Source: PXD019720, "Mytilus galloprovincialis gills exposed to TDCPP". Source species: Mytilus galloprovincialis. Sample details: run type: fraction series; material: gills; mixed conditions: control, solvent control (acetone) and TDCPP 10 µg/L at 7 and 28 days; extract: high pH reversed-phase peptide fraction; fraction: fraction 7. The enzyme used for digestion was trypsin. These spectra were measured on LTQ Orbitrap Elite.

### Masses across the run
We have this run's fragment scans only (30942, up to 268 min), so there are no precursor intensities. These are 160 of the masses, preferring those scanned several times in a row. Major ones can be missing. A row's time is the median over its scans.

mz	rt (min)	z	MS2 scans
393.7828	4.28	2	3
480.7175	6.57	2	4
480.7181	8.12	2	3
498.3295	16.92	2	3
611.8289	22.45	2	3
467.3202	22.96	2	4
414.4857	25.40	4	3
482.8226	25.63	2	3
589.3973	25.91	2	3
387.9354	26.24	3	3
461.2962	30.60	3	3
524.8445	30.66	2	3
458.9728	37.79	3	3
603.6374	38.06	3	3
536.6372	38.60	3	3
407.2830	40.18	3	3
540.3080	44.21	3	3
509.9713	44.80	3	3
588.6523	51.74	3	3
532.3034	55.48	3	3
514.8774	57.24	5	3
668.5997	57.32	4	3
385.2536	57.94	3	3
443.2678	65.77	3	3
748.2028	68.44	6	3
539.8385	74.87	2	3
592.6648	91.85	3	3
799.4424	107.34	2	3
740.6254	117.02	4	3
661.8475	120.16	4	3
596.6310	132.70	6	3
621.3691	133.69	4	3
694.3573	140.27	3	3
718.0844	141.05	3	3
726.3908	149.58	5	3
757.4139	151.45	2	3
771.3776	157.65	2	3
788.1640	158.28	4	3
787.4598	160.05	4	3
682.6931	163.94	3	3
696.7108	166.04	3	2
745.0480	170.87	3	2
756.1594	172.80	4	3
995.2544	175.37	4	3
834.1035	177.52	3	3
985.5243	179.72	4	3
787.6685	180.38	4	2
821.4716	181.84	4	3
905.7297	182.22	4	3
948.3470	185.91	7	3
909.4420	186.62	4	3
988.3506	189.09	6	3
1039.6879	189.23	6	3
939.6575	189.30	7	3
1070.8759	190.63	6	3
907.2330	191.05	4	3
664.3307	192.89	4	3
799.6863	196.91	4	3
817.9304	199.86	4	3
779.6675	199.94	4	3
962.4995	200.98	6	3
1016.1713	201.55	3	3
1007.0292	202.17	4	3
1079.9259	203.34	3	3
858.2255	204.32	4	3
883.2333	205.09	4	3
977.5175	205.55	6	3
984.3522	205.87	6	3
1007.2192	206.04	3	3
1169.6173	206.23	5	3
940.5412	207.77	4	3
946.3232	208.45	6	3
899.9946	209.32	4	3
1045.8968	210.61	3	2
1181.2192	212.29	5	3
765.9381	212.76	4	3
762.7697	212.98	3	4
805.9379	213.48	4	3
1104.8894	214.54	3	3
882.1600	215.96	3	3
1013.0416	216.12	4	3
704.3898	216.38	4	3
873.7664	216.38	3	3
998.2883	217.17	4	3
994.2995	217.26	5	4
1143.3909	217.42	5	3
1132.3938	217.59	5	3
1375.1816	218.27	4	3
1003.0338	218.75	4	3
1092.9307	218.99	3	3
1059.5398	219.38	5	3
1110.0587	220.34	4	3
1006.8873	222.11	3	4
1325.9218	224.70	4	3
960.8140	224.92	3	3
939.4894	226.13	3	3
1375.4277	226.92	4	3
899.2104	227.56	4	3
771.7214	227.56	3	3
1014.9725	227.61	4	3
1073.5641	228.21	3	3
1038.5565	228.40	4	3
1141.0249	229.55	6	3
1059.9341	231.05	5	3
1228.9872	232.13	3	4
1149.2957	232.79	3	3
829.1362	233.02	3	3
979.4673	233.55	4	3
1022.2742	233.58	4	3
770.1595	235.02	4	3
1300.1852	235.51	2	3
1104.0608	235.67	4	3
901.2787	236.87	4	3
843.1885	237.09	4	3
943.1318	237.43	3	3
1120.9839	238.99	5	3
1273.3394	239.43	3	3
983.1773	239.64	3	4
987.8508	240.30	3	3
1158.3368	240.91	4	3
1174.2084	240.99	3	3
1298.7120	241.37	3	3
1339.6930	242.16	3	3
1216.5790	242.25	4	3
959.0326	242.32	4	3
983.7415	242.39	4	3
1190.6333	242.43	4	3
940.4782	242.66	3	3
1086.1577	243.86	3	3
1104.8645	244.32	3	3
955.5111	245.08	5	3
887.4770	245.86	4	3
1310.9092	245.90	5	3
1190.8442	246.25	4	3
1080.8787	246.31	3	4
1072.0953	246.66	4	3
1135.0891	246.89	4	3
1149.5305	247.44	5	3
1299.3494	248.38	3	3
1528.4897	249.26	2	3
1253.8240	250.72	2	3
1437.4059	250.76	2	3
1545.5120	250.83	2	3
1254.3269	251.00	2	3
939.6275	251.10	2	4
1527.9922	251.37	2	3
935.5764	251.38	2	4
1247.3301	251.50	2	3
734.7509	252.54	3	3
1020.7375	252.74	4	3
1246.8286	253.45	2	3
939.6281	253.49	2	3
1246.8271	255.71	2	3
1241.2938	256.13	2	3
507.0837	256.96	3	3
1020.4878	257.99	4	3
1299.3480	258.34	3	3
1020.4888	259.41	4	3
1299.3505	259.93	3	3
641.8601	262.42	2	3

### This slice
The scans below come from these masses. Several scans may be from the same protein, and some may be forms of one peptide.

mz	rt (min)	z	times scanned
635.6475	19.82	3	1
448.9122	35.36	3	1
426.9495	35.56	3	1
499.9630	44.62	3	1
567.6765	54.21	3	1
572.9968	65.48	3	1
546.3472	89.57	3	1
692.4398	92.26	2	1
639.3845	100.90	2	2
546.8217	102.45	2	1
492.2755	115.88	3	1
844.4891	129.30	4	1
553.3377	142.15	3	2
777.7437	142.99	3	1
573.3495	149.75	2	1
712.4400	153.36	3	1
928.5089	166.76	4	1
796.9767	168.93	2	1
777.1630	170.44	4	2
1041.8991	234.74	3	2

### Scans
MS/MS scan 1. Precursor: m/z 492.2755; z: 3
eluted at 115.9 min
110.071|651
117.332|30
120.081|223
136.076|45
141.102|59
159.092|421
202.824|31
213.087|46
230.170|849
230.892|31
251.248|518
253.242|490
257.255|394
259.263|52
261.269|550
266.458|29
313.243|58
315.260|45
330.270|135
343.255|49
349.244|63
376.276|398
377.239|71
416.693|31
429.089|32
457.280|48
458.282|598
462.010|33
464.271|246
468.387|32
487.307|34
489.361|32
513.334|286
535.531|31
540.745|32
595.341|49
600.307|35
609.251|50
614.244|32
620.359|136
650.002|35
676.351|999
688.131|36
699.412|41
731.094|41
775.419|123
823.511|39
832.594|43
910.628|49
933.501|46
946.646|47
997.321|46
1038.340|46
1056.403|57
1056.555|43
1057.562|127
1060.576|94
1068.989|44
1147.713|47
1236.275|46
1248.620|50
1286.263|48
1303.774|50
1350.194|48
Peak labels:
376.276: y1
513.334: y2
699.412: y3
377.239: b1
464.271: b2
676.351: b4
775.419: b5
349.244: a1
110.071: imm H
120.081: imm F
159.092: imm W
230.170: cleaved tag
Assignment: [TMT6plex]-FSPDVWHK[TMT6plex] isolated at M+1 - 0.90
Protein: Brefeldin A-inhibited guanine nucleotide-exchange protein (MGAL_10B021435, A0A8B6C5S9)

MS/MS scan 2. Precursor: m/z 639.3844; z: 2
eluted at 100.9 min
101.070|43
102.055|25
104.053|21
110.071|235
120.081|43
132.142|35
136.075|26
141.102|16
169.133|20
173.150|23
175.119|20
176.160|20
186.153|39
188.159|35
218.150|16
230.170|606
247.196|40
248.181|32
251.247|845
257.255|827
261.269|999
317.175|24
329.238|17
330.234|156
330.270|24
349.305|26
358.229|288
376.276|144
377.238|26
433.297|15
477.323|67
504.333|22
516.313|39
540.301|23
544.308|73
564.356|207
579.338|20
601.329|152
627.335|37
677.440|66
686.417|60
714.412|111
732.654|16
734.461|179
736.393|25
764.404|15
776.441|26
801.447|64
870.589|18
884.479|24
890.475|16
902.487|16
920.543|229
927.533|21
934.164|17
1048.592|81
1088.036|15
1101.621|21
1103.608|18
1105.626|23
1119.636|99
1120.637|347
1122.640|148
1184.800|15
Peak labels:
376.276: y1
477.323: y2
564.356: y3
677.440: y4
734.461: y5
920.543: y6
358.229: b1
544.308: b2
601.329: b3
714.412: b4
801.447: b5
902.487: b6
884.479: b6-H2O
330.234: a1
516.313: a2
686.417: a4
101.070: imm Q
230.170: cleaved tag
Assignment: [TMT6plex]-QWGISTK[TMT6plex] - 0.99
Protein: Protein kinase domain-containing protein (MGAL_10B041998, A0A8B6DPF9)

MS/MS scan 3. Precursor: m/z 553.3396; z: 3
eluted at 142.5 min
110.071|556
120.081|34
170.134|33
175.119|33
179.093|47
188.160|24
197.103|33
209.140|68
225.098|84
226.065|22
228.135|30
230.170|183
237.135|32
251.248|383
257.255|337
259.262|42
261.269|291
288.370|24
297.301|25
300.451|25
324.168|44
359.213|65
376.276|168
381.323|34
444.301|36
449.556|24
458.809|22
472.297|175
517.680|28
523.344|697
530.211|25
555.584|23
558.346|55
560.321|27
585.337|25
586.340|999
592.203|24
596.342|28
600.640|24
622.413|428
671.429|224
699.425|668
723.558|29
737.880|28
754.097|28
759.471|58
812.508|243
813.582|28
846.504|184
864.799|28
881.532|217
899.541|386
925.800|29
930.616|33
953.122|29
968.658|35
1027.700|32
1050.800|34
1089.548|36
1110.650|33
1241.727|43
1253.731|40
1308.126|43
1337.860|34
Peak labels:
376.276: y1
523.344: y2
622.413: y3
759.471: y4
846.504: y5
359.213: b1
472.297: b2
586.340: b3
699.425: b4
812.508: b5
899.541: b6
881.532: b6-H2O
444.301: a2
558.346: a3
671.429: a4
197.103: SH-CO internal
209.140: HV-CO internal
225.098: SH internal
228.135: LN internal
237.135: HV internal
324.168: SHV internal
110.071: imm H
120.081: imm F
230.170: cleaved tag
Assignment: [TMT6plex]-ELNIISHVFK[TMT6plex] - 0.99
Protein: Uncharacterized protein (MGAL_10B058180, A0A8B6GBU1)

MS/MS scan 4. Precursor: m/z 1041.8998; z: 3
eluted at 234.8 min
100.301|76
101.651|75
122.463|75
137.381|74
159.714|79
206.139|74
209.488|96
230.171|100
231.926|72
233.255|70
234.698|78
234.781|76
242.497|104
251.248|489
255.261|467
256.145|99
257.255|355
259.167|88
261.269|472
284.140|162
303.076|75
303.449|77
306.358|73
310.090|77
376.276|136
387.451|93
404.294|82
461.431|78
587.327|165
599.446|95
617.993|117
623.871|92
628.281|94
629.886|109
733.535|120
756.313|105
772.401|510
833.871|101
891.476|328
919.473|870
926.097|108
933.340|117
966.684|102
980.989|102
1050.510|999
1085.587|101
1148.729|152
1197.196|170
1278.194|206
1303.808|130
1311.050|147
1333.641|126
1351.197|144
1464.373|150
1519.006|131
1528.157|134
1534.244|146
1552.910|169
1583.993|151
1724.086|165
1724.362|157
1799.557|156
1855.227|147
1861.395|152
Peak labels:
376.276: y1
733.535: y2
587.327: b3
772.401: b5
919.473: b6
1050.510: b7
1333.641: b9
891.476: a6
230.171: cleaved tag
Assignment: [TMT6plex]-DLEQGFMPWLMDQVTEQLK[TMT6plex]K[TMT6plex] - 0.90
Protein: Radial spoke 3 protein (MGAL_10B012158, A0A8B6HJ18)

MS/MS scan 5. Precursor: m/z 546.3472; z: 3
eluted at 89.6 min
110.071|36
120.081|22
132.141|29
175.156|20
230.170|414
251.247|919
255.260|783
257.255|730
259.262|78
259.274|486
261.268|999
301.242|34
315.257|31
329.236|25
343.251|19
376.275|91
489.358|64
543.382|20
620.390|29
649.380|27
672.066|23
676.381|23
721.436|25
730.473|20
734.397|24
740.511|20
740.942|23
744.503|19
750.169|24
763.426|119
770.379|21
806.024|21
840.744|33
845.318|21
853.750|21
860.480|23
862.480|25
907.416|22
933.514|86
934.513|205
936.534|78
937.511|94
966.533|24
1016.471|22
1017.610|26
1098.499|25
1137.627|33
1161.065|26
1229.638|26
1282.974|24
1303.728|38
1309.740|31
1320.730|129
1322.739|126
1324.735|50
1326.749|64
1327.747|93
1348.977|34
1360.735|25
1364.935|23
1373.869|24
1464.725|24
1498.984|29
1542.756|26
Peak labels:
376.275: y1
489.358: y2
620.390: y3
721.436: y4
937.511: y6
343.251: b1
1017.610: b5
315.257: a1
230.170: cleaved tag
Assignment: [TMT6plex]-LK[TMT6plex]SETMIK[TMT6plex] - 0.90
Protein: Uncharacterized protein (MGAL_10B058180, A0A8B6GBU1)

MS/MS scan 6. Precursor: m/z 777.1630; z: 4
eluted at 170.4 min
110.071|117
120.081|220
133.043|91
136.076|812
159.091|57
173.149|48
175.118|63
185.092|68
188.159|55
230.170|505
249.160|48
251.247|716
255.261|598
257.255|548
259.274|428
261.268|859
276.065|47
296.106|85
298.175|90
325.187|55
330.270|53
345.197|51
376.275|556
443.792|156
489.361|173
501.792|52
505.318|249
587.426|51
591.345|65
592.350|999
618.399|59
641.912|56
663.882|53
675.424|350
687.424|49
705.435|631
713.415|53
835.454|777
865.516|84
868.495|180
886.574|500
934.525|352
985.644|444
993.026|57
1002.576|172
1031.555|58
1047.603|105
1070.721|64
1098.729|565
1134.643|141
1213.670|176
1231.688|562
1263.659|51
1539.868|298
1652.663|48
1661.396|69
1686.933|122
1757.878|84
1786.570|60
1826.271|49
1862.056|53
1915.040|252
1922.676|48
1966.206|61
Peak labels:
376.275: y1
505.318: y2
592.350: y3
705.435: y4
868.495: y5
1031.555: y6
345.197: b1
865.516: b3
1002.576: b4
501.792: b4++
1213.670: b6
663.882: b7++
713.415: b8++
1539.868: b9
1686.933: b10
1915.040: b12
687.424: y4-H2O
835.454: b10-NH3++
276.065: DC[Carbamidomethyl] internal
325.187: PNI internal
110.071: imm H
120.081: imm F
133.043: imm C(cam)
136.076: imm Y
230.170: cleaved tag
Assignment: [TMT6plex]-DYK[TMT6plex]HPNIVNFLDC[Carbamidomethyl]YYLSEK[TMT6plex] - 0.99
Protein: non-specific serine/threonine protein kinase (MGAL_10B094102, A0A8B6HFZ0)

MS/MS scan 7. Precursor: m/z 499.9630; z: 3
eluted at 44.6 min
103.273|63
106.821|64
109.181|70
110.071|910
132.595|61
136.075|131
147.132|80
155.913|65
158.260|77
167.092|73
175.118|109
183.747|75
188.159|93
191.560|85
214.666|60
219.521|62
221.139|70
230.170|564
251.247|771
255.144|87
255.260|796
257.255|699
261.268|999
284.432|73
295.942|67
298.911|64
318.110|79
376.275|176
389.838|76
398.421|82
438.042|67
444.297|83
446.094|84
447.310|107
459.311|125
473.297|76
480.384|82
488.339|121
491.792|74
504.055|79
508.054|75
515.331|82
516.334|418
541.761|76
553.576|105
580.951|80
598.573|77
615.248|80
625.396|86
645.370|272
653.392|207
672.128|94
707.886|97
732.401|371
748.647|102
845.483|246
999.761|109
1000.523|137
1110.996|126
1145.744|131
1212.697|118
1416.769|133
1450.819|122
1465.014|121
Peak labels:
175.118: y1
645.370: y5
732.401: y6
845.483: y7
459.311: b2
516.334: b3
653.392: b4
255.144: y2-NH3
488.339: a3
625.396: a4
110.071: imm H
136.075: imm Y
230.170: cleaved tag
Assignment: K[TMT6plex]TGHISPLYPR - 0.90
Protein: Chitinase (MGAL_10B011219, A0A8B6E560)

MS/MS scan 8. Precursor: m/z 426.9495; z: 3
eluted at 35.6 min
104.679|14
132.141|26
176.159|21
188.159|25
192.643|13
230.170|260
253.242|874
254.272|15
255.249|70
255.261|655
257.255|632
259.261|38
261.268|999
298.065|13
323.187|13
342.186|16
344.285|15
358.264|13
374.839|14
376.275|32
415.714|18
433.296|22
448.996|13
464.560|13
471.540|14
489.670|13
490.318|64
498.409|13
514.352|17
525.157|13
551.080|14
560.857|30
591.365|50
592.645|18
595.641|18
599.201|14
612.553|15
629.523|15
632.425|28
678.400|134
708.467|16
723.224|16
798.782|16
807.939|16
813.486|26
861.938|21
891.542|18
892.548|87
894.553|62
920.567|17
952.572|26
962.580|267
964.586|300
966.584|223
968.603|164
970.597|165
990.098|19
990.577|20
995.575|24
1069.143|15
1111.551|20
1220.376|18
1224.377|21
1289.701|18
Peak labels: nothing assigned
Assignment: unknown

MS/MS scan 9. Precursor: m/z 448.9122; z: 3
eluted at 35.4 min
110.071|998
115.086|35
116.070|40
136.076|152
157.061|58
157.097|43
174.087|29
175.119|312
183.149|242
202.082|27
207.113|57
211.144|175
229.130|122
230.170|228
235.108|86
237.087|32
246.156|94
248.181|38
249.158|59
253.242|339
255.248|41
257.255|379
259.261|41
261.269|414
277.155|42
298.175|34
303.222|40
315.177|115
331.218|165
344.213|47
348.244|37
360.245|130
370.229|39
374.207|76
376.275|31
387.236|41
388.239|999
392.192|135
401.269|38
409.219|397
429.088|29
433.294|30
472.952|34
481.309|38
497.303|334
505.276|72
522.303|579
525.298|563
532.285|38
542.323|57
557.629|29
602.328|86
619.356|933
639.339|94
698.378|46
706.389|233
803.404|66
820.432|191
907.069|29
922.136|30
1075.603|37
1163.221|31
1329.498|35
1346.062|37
Peak labels:
175.119: y1
246.156: y2
409.219: y3
522.303: y4
619.356: y5
706.389: y6
820.432: y7
331.218: b1
388.239: b2
525.298: b3
639.339: b4
229.130: y2-NH3
392.192: y3-NH3
505.276: y4-NH3
602.328: y5-NH3
803.404: y7-NH3
370.229: b2-H2O
303.222: a1
360.245: a2
497.303: a3
174.087: NS-CO internal
183.149: PL-CO internal
202.082: NS internal
207.113: YA-CO internal
211.144: PL internal
235.108: YA internal
249.158: LY-CO internal
277.155: LY internal
298.175: SPL internal
374.207: PLY internal
110.071: imm H
136.076: imm Y
230.170: cleaved tag
Assignment: [TMT6plex]-TGHNSPLYAR - 0.99
Protein: a variant or close relative of Chitinase (MGAL_10B011219, A0A8B6E560)

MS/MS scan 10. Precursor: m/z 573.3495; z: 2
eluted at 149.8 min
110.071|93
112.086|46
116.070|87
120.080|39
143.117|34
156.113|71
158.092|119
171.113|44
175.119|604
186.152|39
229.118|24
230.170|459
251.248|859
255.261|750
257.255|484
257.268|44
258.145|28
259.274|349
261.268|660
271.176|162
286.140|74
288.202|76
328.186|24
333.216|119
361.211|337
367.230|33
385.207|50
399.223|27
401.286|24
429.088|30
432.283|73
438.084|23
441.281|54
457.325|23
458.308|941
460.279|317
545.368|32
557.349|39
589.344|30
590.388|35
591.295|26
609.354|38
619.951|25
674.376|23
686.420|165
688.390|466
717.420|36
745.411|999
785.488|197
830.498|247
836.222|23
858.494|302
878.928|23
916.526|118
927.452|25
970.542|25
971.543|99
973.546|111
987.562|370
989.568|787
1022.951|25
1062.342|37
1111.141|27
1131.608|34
Peak labels:
175.119: y1
288.202: y2
401.286: y3
458.308: y4
686.420: y6
785.488: y7
361.211: b1
460.279: b2
688.390: b4
745.411: b5
858.494: b6
158.092: y1-NH3
271.176: y2-NH3
441.281: y4-NH3
333.216: a1
432.283: a2
545.368: a3
717.420: a5
830.498: a6
143.117: GI-CO internal
171.113: GI internal
229.118: LD internal
286.140: LDG internal
328.186: VLD internal
385.207: VLDG internal
399.223: LDGI internal
112.086: imm R-NH3
230.170: cleaved tag
Assignment: [TMT6plex]-MVLDGILR - 0.99
Protein: Radial spoke 3 protein (MGAL_10B012158, A0A8B6HJ18)

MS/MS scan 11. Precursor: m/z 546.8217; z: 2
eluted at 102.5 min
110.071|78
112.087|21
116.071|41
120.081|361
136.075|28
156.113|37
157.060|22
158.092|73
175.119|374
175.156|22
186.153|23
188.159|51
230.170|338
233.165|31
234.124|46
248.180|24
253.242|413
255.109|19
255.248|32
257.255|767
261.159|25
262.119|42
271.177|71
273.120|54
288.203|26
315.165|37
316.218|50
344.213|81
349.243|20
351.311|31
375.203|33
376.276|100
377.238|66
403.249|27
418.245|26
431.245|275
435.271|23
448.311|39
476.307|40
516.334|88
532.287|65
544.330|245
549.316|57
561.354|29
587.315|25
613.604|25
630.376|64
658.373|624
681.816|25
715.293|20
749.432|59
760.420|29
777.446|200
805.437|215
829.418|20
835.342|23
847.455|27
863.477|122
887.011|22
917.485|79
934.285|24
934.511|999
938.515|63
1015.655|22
Peak labels:
175.119: y1
288.203: y2
435.271: y3
549.316: y4
749.432: y6
344.213: b1
431.245: b2
544.330: b3
658.373: b4
805.437: b5
158.092: y1-NH3
271.177: y2-NH3
418.245: y3-NH3
532.287: y4-NH3
316.218: a1
403.249: a2
516.334: a3
630.376: a4
777.446: a5
315.165: SIN internal
375.203: INF internal
112.087: imm R-NH3
120.081: imm F
230.170: cleaved tag
Assignment: [TMT6plex]-NSINFLR - 0.99
Protein: Chitinase (MGAL_10B011219, A0A8B6E560)

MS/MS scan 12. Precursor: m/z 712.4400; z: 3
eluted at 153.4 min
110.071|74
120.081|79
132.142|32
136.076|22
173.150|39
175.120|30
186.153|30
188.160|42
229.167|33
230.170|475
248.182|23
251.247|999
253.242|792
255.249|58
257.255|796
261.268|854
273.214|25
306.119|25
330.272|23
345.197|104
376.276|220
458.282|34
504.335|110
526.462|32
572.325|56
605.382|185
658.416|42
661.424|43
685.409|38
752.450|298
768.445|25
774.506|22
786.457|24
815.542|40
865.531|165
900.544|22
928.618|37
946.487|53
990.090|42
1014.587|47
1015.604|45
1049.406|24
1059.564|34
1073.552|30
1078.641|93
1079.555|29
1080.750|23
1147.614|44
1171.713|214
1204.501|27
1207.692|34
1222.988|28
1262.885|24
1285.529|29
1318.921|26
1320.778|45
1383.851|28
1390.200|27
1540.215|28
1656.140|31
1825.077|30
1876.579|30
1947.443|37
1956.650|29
Peak labels:
376.276: y1
504.335: y2
605.382: y3
752.450: y4
865.531: y5
1078.641: y7
1207.692: y8
1320.778: y9
345.197: b1
458.282: b2
815.542: b3
928.618: b4
1171.713: b6
1383.851: b8
120.081: imm F
230.170: cleaved tag
Assignment: [TMT6plex]-DLK[TMT6plex]LENVLFTQK[TMT6plex] - 0.99
Protein: Protein kinase domain-containing protein (MGAL_10B041998, A0A8B6DPF9)

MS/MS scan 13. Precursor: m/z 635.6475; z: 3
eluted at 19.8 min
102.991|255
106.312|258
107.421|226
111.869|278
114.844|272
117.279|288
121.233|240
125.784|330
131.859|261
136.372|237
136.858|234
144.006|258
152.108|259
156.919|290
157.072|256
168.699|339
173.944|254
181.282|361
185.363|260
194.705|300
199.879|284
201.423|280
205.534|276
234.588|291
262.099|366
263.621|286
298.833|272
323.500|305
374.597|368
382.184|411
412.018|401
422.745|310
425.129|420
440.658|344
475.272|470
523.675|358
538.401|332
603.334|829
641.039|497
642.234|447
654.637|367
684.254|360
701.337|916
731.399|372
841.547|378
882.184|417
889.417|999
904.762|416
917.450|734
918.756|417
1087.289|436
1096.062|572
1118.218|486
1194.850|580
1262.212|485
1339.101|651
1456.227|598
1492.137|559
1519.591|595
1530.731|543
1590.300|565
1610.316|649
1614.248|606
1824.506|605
Peak labels:
701.337: y6
889.417: y8
475.272: b3
603.334: b4
731.399: b5
917.450: b7
382.184: y3-NH3
Assignment: [TMT6plex]-ASSQQGEVTSQSSHSR - 0.90
Protein: Brefeldin A-inhibited guanine nucleotide-exchange protein (MGAL_10B021435, A0A8B6C5S9)

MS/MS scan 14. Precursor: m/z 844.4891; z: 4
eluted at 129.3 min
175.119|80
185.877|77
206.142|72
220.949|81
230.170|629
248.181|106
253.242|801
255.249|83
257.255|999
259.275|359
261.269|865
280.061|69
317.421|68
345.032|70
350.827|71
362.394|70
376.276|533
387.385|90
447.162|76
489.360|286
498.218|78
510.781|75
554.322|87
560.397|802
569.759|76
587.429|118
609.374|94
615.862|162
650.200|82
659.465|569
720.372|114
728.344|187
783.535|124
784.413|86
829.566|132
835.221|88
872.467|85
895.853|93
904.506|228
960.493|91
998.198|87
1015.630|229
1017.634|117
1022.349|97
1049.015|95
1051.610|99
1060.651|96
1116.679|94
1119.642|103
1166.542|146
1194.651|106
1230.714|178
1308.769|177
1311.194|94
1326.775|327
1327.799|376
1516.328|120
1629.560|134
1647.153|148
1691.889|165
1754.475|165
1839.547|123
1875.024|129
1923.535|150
Peak labels:
376.276: y1
489.360: y2
560.397: y3
659.465: y4
829.566: y6
1015.630: y8
1326.775: y11
587.429: b1
1116.679: b8
1230.714: b9
615.862: b9++
1691.889: b13
1308.769: y11-H2O
498.218: PVDAD internal
720.372: C[Carbamidomethyl]MAK[TMT6plex] internal
230.170: cleaved tag
Assignment: [TMT6plex]-K[TMT6plex]LGSGASGNVC[Carbamidomethyl]MAK[TMT6plex]PVDADAVVAIK[TMT6plex] - 0.90
Protein: non-specific serine/threonine protein kinase (MGAL_10B094102, A0A8B6HFZ0)

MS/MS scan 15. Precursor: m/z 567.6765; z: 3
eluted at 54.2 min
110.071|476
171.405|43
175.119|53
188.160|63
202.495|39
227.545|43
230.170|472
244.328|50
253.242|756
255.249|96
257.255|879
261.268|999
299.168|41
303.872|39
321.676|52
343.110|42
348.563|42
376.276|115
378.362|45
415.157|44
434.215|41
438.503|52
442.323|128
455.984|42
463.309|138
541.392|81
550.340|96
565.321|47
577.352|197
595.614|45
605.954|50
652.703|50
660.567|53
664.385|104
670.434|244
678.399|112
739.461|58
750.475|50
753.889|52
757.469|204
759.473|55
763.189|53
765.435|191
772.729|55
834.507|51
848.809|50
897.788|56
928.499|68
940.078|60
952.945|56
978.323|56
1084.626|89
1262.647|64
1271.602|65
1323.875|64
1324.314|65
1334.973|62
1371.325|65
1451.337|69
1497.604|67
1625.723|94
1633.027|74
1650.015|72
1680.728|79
Peak labels:
376.276: y1
463.309: y2
550.340: y3
664.385: y4
765.435: y5
928.499: y6
230.170: cleaved tag
Assignment: [TMT6plex]-K[TMT6plex]SVYTNSSK[TMT6plex] - 0.90
Protein: Aspartate beta-hydroxylase (MGAL_10B069018, A0A8B6BDF7)

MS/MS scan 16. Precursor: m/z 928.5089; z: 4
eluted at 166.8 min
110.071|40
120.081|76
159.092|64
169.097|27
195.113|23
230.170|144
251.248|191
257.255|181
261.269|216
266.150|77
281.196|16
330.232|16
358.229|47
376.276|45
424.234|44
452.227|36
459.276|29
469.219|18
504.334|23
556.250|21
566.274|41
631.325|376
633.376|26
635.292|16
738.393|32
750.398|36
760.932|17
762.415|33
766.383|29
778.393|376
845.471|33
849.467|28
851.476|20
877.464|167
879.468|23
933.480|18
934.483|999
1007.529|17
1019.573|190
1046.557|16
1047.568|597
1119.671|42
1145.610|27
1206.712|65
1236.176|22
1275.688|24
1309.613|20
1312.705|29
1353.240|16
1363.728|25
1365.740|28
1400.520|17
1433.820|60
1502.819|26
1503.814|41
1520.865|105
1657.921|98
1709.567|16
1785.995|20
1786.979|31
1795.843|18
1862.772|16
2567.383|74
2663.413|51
Peak labels:
376.276: y1
504.334: y2
633.376: y3
762.415: y4
1119.671: y5
1206.712: y6
1433.820: y8
1520.865: y9
760.932: y9++
1657.921: y10
1785.995: y11
2567.383: y18
358.229: b1
459.276: b2
631.325: b4
778.393: b5
877.464: b6
934.483: b7
1047.568: b8
1312.705: b11
1275.688: y18-NH3++
330.232: a1
750.398: a5
849.467: a6
1019.573: a8
169.097: PA internal
195.113: PP internal
266.150: PPA internal
452.227: PPAW internal
469.219: PAWN internal
556.250: PAWNS internal
566.274: PPAWN internal
110.071: imm H
120.081: imm F
159.092: imm W
230.170: cleaved tag
Assignment: [TMT6plex]-QTGDFVGLPPAWNSLLQHSNISK[TMT6plex]EEQK[TMT6plex] - 0.99
Protein: non-specific serine/threonine protein kinase (MGAL_10B094102, A0A8B6HFZ0)

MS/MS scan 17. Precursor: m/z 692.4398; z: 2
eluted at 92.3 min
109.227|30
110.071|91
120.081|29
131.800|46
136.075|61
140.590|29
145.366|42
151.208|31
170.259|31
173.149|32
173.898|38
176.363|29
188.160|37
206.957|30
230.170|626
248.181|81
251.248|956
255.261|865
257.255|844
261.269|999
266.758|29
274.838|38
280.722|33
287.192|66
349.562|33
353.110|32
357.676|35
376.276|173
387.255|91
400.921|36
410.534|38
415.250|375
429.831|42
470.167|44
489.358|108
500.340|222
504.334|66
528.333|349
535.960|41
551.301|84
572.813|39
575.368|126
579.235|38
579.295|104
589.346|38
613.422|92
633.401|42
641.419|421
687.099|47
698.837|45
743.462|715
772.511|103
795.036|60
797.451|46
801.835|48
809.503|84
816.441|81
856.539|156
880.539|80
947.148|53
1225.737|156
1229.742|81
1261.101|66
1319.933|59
Peak labels:
376.276: y1
504.334: y2
575.368: y3
743.462: y5
856.539: y6
287.192: b1
415.250: b2
528.333: b3
641.419: b4
809.503: b6
880.539: b7
387.255: a2
500.340: a3
613.422: a4
230.170: cleaved tag
Assignment: [TMT6plex]-GQILPAAQK[TMT6plex] - 0.99
Protein: Stalled ribosome sensor GCN1-like N-terminal domain-containing protein (MGAL_10B058950, A0A8B6DES8)

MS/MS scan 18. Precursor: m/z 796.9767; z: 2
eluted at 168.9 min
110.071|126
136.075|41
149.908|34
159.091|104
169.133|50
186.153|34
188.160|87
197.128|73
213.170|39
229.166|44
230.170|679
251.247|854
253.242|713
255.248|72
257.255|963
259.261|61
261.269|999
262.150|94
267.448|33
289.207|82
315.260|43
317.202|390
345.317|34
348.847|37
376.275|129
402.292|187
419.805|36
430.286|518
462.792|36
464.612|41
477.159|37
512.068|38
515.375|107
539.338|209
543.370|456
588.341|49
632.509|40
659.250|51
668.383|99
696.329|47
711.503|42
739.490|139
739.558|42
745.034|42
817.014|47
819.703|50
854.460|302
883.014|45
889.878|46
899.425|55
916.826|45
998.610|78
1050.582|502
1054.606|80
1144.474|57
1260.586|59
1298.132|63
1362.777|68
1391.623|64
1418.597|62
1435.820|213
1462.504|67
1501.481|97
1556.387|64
Peak labels:
376.275: y1
539.338: y2
668.383: y3
854.460: y4
1050.582: y6
317.202: b1
430.286: b2
543.370: b3
739.490: b5
1054.606: b7
289.207: a1
402.292: a2
515.375: a3
136.075: imm Y
159.091: imm W
230.170: cleaved tag
Assignment: [TMT6plex]-SLLPVWEYK[TMT6plex] - 0.99
Protein: RNA helicase (MGAL_10B046676, A0A8B6EDS8)

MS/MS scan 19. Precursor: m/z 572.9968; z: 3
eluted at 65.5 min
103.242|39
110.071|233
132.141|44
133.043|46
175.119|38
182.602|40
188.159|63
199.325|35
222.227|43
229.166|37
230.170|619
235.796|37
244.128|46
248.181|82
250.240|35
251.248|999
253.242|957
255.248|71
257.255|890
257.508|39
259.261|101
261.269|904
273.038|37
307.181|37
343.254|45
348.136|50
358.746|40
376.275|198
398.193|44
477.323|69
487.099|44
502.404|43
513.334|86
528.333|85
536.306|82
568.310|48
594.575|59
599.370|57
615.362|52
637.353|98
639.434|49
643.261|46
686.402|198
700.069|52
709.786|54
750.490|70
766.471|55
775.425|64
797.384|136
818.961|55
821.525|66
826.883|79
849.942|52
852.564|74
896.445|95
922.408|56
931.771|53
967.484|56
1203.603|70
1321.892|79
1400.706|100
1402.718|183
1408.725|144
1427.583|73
Peak labels:
376.275: y1
477.323: y2
637.353: y3
797.384: y4
896.445: y5
967.484: y6
750.490: b2
821.525: b3
133.043: imm C(cam)
230.170: cleaved tag
Assignment: [TMT6plex]-K[TMT6plex]YAVC[Carbamidomethyl]C[Carbamidomethyl]TK[TMT6plex] - 0.90
Protein: Protein kinase domain-containing protein (MGAL_10B041998, A0A8B6DPF9)

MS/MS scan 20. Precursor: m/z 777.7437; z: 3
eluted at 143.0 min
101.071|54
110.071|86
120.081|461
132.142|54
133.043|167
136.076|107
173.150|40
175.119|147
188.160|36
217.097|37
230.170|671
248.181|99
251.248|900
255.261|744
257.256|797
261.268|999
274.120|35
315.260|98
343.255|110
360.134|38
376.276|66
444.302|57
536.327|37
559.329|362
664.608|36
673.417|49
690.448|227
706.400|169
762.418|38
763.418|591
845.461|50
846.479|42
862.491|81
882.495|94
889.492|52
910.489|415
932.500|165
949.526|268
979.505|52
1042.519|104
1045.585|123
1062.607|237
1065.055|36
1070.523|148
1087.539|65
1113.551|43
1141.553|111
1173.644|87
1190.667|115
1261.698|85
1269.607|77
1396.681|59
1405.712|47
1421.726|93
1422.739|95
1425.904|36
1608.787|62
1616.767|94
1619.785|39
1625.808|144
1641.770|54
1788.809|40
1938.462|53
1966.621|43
Peak labels:
175.119: y1
690.448: y4
862.491: y6
949.526: y7
1062.607: y8
1190.667: y9
1261.698: y10
1421.726: y11
1625.808: y13
343.255: b1
444.302: b2
559.329: b3
706.400: b4
763.418: b5
910.489: b6
1070.523: b7
1141.553: b8
1269.607: b9
1641.770: b13
673.417: y4-NH3
845.461: y6-NH3
932.500: y7-NH3
1045.585: y8-NH3
1173.644: y9-NH3
1608.787: y13-NH3
315.260: a1
882.495: a6
1042.519: a7
360.134: C[Carbamidomethyl]AQ internal
101.071: imm Q
120.081: imm F
133.043: imm C(cam)
230.170: cleaved tag
1422.739: y11 M+1
Assignment: [TMT6plex]-LTDFGFC[Carbamidomethyl]AQLSGDSAK[TMT6plex]R - 0.99
Protein: non-specific serine/threonine protein kinase (MGAL_10B094102, A0A8B6HFZ0)

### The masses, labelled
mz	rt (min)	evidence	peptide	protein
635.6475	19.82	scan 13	[TMT6plex]-ASSQQGEVTSQSSHSR	Brefeldin A-inhibited guanine nucleotide-exchange protein (A0A8B6C5S9)
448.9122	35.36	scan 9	[TMT6plex]-TGHNSPLYAR	a variant or close relative of Chitinase (A0A8B6E560)
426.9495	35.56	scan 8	unassigned	-
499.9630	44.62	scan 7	K[TMT6plex]TGHISPLYPR	Chitinase (A0A8B6E560)
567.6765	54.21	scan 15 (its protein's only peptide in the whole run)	[TMT6plex]-K[TMT6plex]SVYTNSSK[TMT6plex]	Aspartate beta-hydroxylase (A0A8B6BDF7) (rests on one peptide)
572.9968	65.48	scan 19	[TMT6plex]-K[TMT6plex]YAVC[Carbamidomethyl]C[Carbamidomethyl]TK[TMT6plex]	Protein kinase domain-containing protein (A0A8B6DPF9)
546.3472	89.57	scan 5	[TMT6plex]-LK[TMT6plex]SETMIK[TMT6plex]	Uncharacterized protein (A0A8B6GBU1)
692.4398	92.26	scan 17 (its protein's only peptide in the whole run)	[TMT6plex]-GQILPAAQK[TMT6plex]	Stalled ribosome sensor GCN1-like N-terminal domain-containing protein (A0A8B6DES8) (rests on one peptide)
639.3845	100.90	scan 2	[TMT6plex]-QWGISTK[TMT6plex]	Protein kinase domain-containing protein (A0A8B6DPF9)
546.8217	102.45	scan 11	[TMT6plex]-NSINFLR	Chitinase (A0A8B6E560)
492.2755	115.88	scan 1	[TMT6plex]-FSPDVWHK[TMT6plex] isolated at M+1	Brefeldin A-inhibited guanine nucleotide-exchange protein (A0A8B6C5S9)
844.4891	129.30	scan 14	[TMT6plex]-K[TMT6plex]LGSGASGNVC[Carbamidomethyl]MAK[TMT6plex]PVDADAVVAIK[TMT6plex]	non-specific serine/threonine protein kinase (A0A8B6HFZ0)
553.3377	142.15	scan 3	[TMT6plex]-ELNIISHVFK[TMT6plex]	Uncharacterized protein (A0A8B6GBU1)
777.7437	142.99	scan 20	[TMT6plex]-LTDFGFC[Carbamidomethyl]AQLSGDSAK[TMT6plex]R	non-specific serine/threonine protein kinase (A0A8B6HFZ0)
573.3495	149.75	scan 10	[TMT6plex]-MVLDGILR	Radial spoke 3 protein (A0A8B6HJ18)
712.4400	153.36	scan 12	[TMT6plex]-DLK[TMT6plex]LENVLFTQK[TMT6plex]	Protein kinase domain-containing protein (A0A8B6DPF9)
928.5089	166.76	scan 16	[TMT6plex]-QTGDFVGLPPAWNSLLQHSNISK[TMT6plex]EEQK[TMT6plex]	non-specific serine/threonine protein kinase (A0A8B6HFZ0)
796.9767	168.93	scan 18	[TMT6plex]-SLLPVWEYK[TMT6plex]	RNA helicase (A0A8B6EDS8)
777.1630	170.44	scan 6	[TMT6plex]-DYK[TMT6plex]HPNIVNFLDC[Carbamidomethyl]YYLSEK[TMT6plex]	non-specific serine/threonine protein kinase (A0A8B6HFZ0)
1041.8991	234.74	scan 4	[TMT6plex]-DLEQGFMPWLMDQVTEQLK[TMT6plex]K[TMT6plex]	Radial spoke 3 protein (A0A8B6HJ18)

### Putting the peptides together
- Scans 1 and 13: 2 peptides of Brefeldin A-inhibited guanine nucleotide-exchange protein (MGAL_10B021435, A0A8B6C5S9). These scans cover residues 350-365 and 1489-1496 of its 1814 residues.
- Scans 2, 12 and 19: 3 peptides of Protein kinase domain-containing protein (MGAL_10B041998, A0A8B6DPF9). These scans cover residues 31-37, 175-182 and 844-855 of its 1327 residues.
- Scans 3 and 5: 2 peptides of Uncharacterized protein (MGAL_10B058180, A0A8B6GBU1). These scans cover residues 93-102 and 198-205 of its 351 residues.
- Scans 4 and 10: 2 peptides of Radial spoke 3 protein (MGAL_10B012158, A0A8B6HJ18). These scans cover residues 289-308 and 314-321 of its 403 residues.
- Scans 6, 14, 16 and 20: 4 peptides of non-specific serine/threonine protein kinase (MGAL_10B094102, A0A8B6HFZ0). These scans cover residues 39-65, 216-240, 262-280 and 348-364 of its 486 residues.
- Scans 7, 9 and 11: 3 peptides of Chitinase (MGAL_10B011219, A0A8B6E560) or of its close relatives.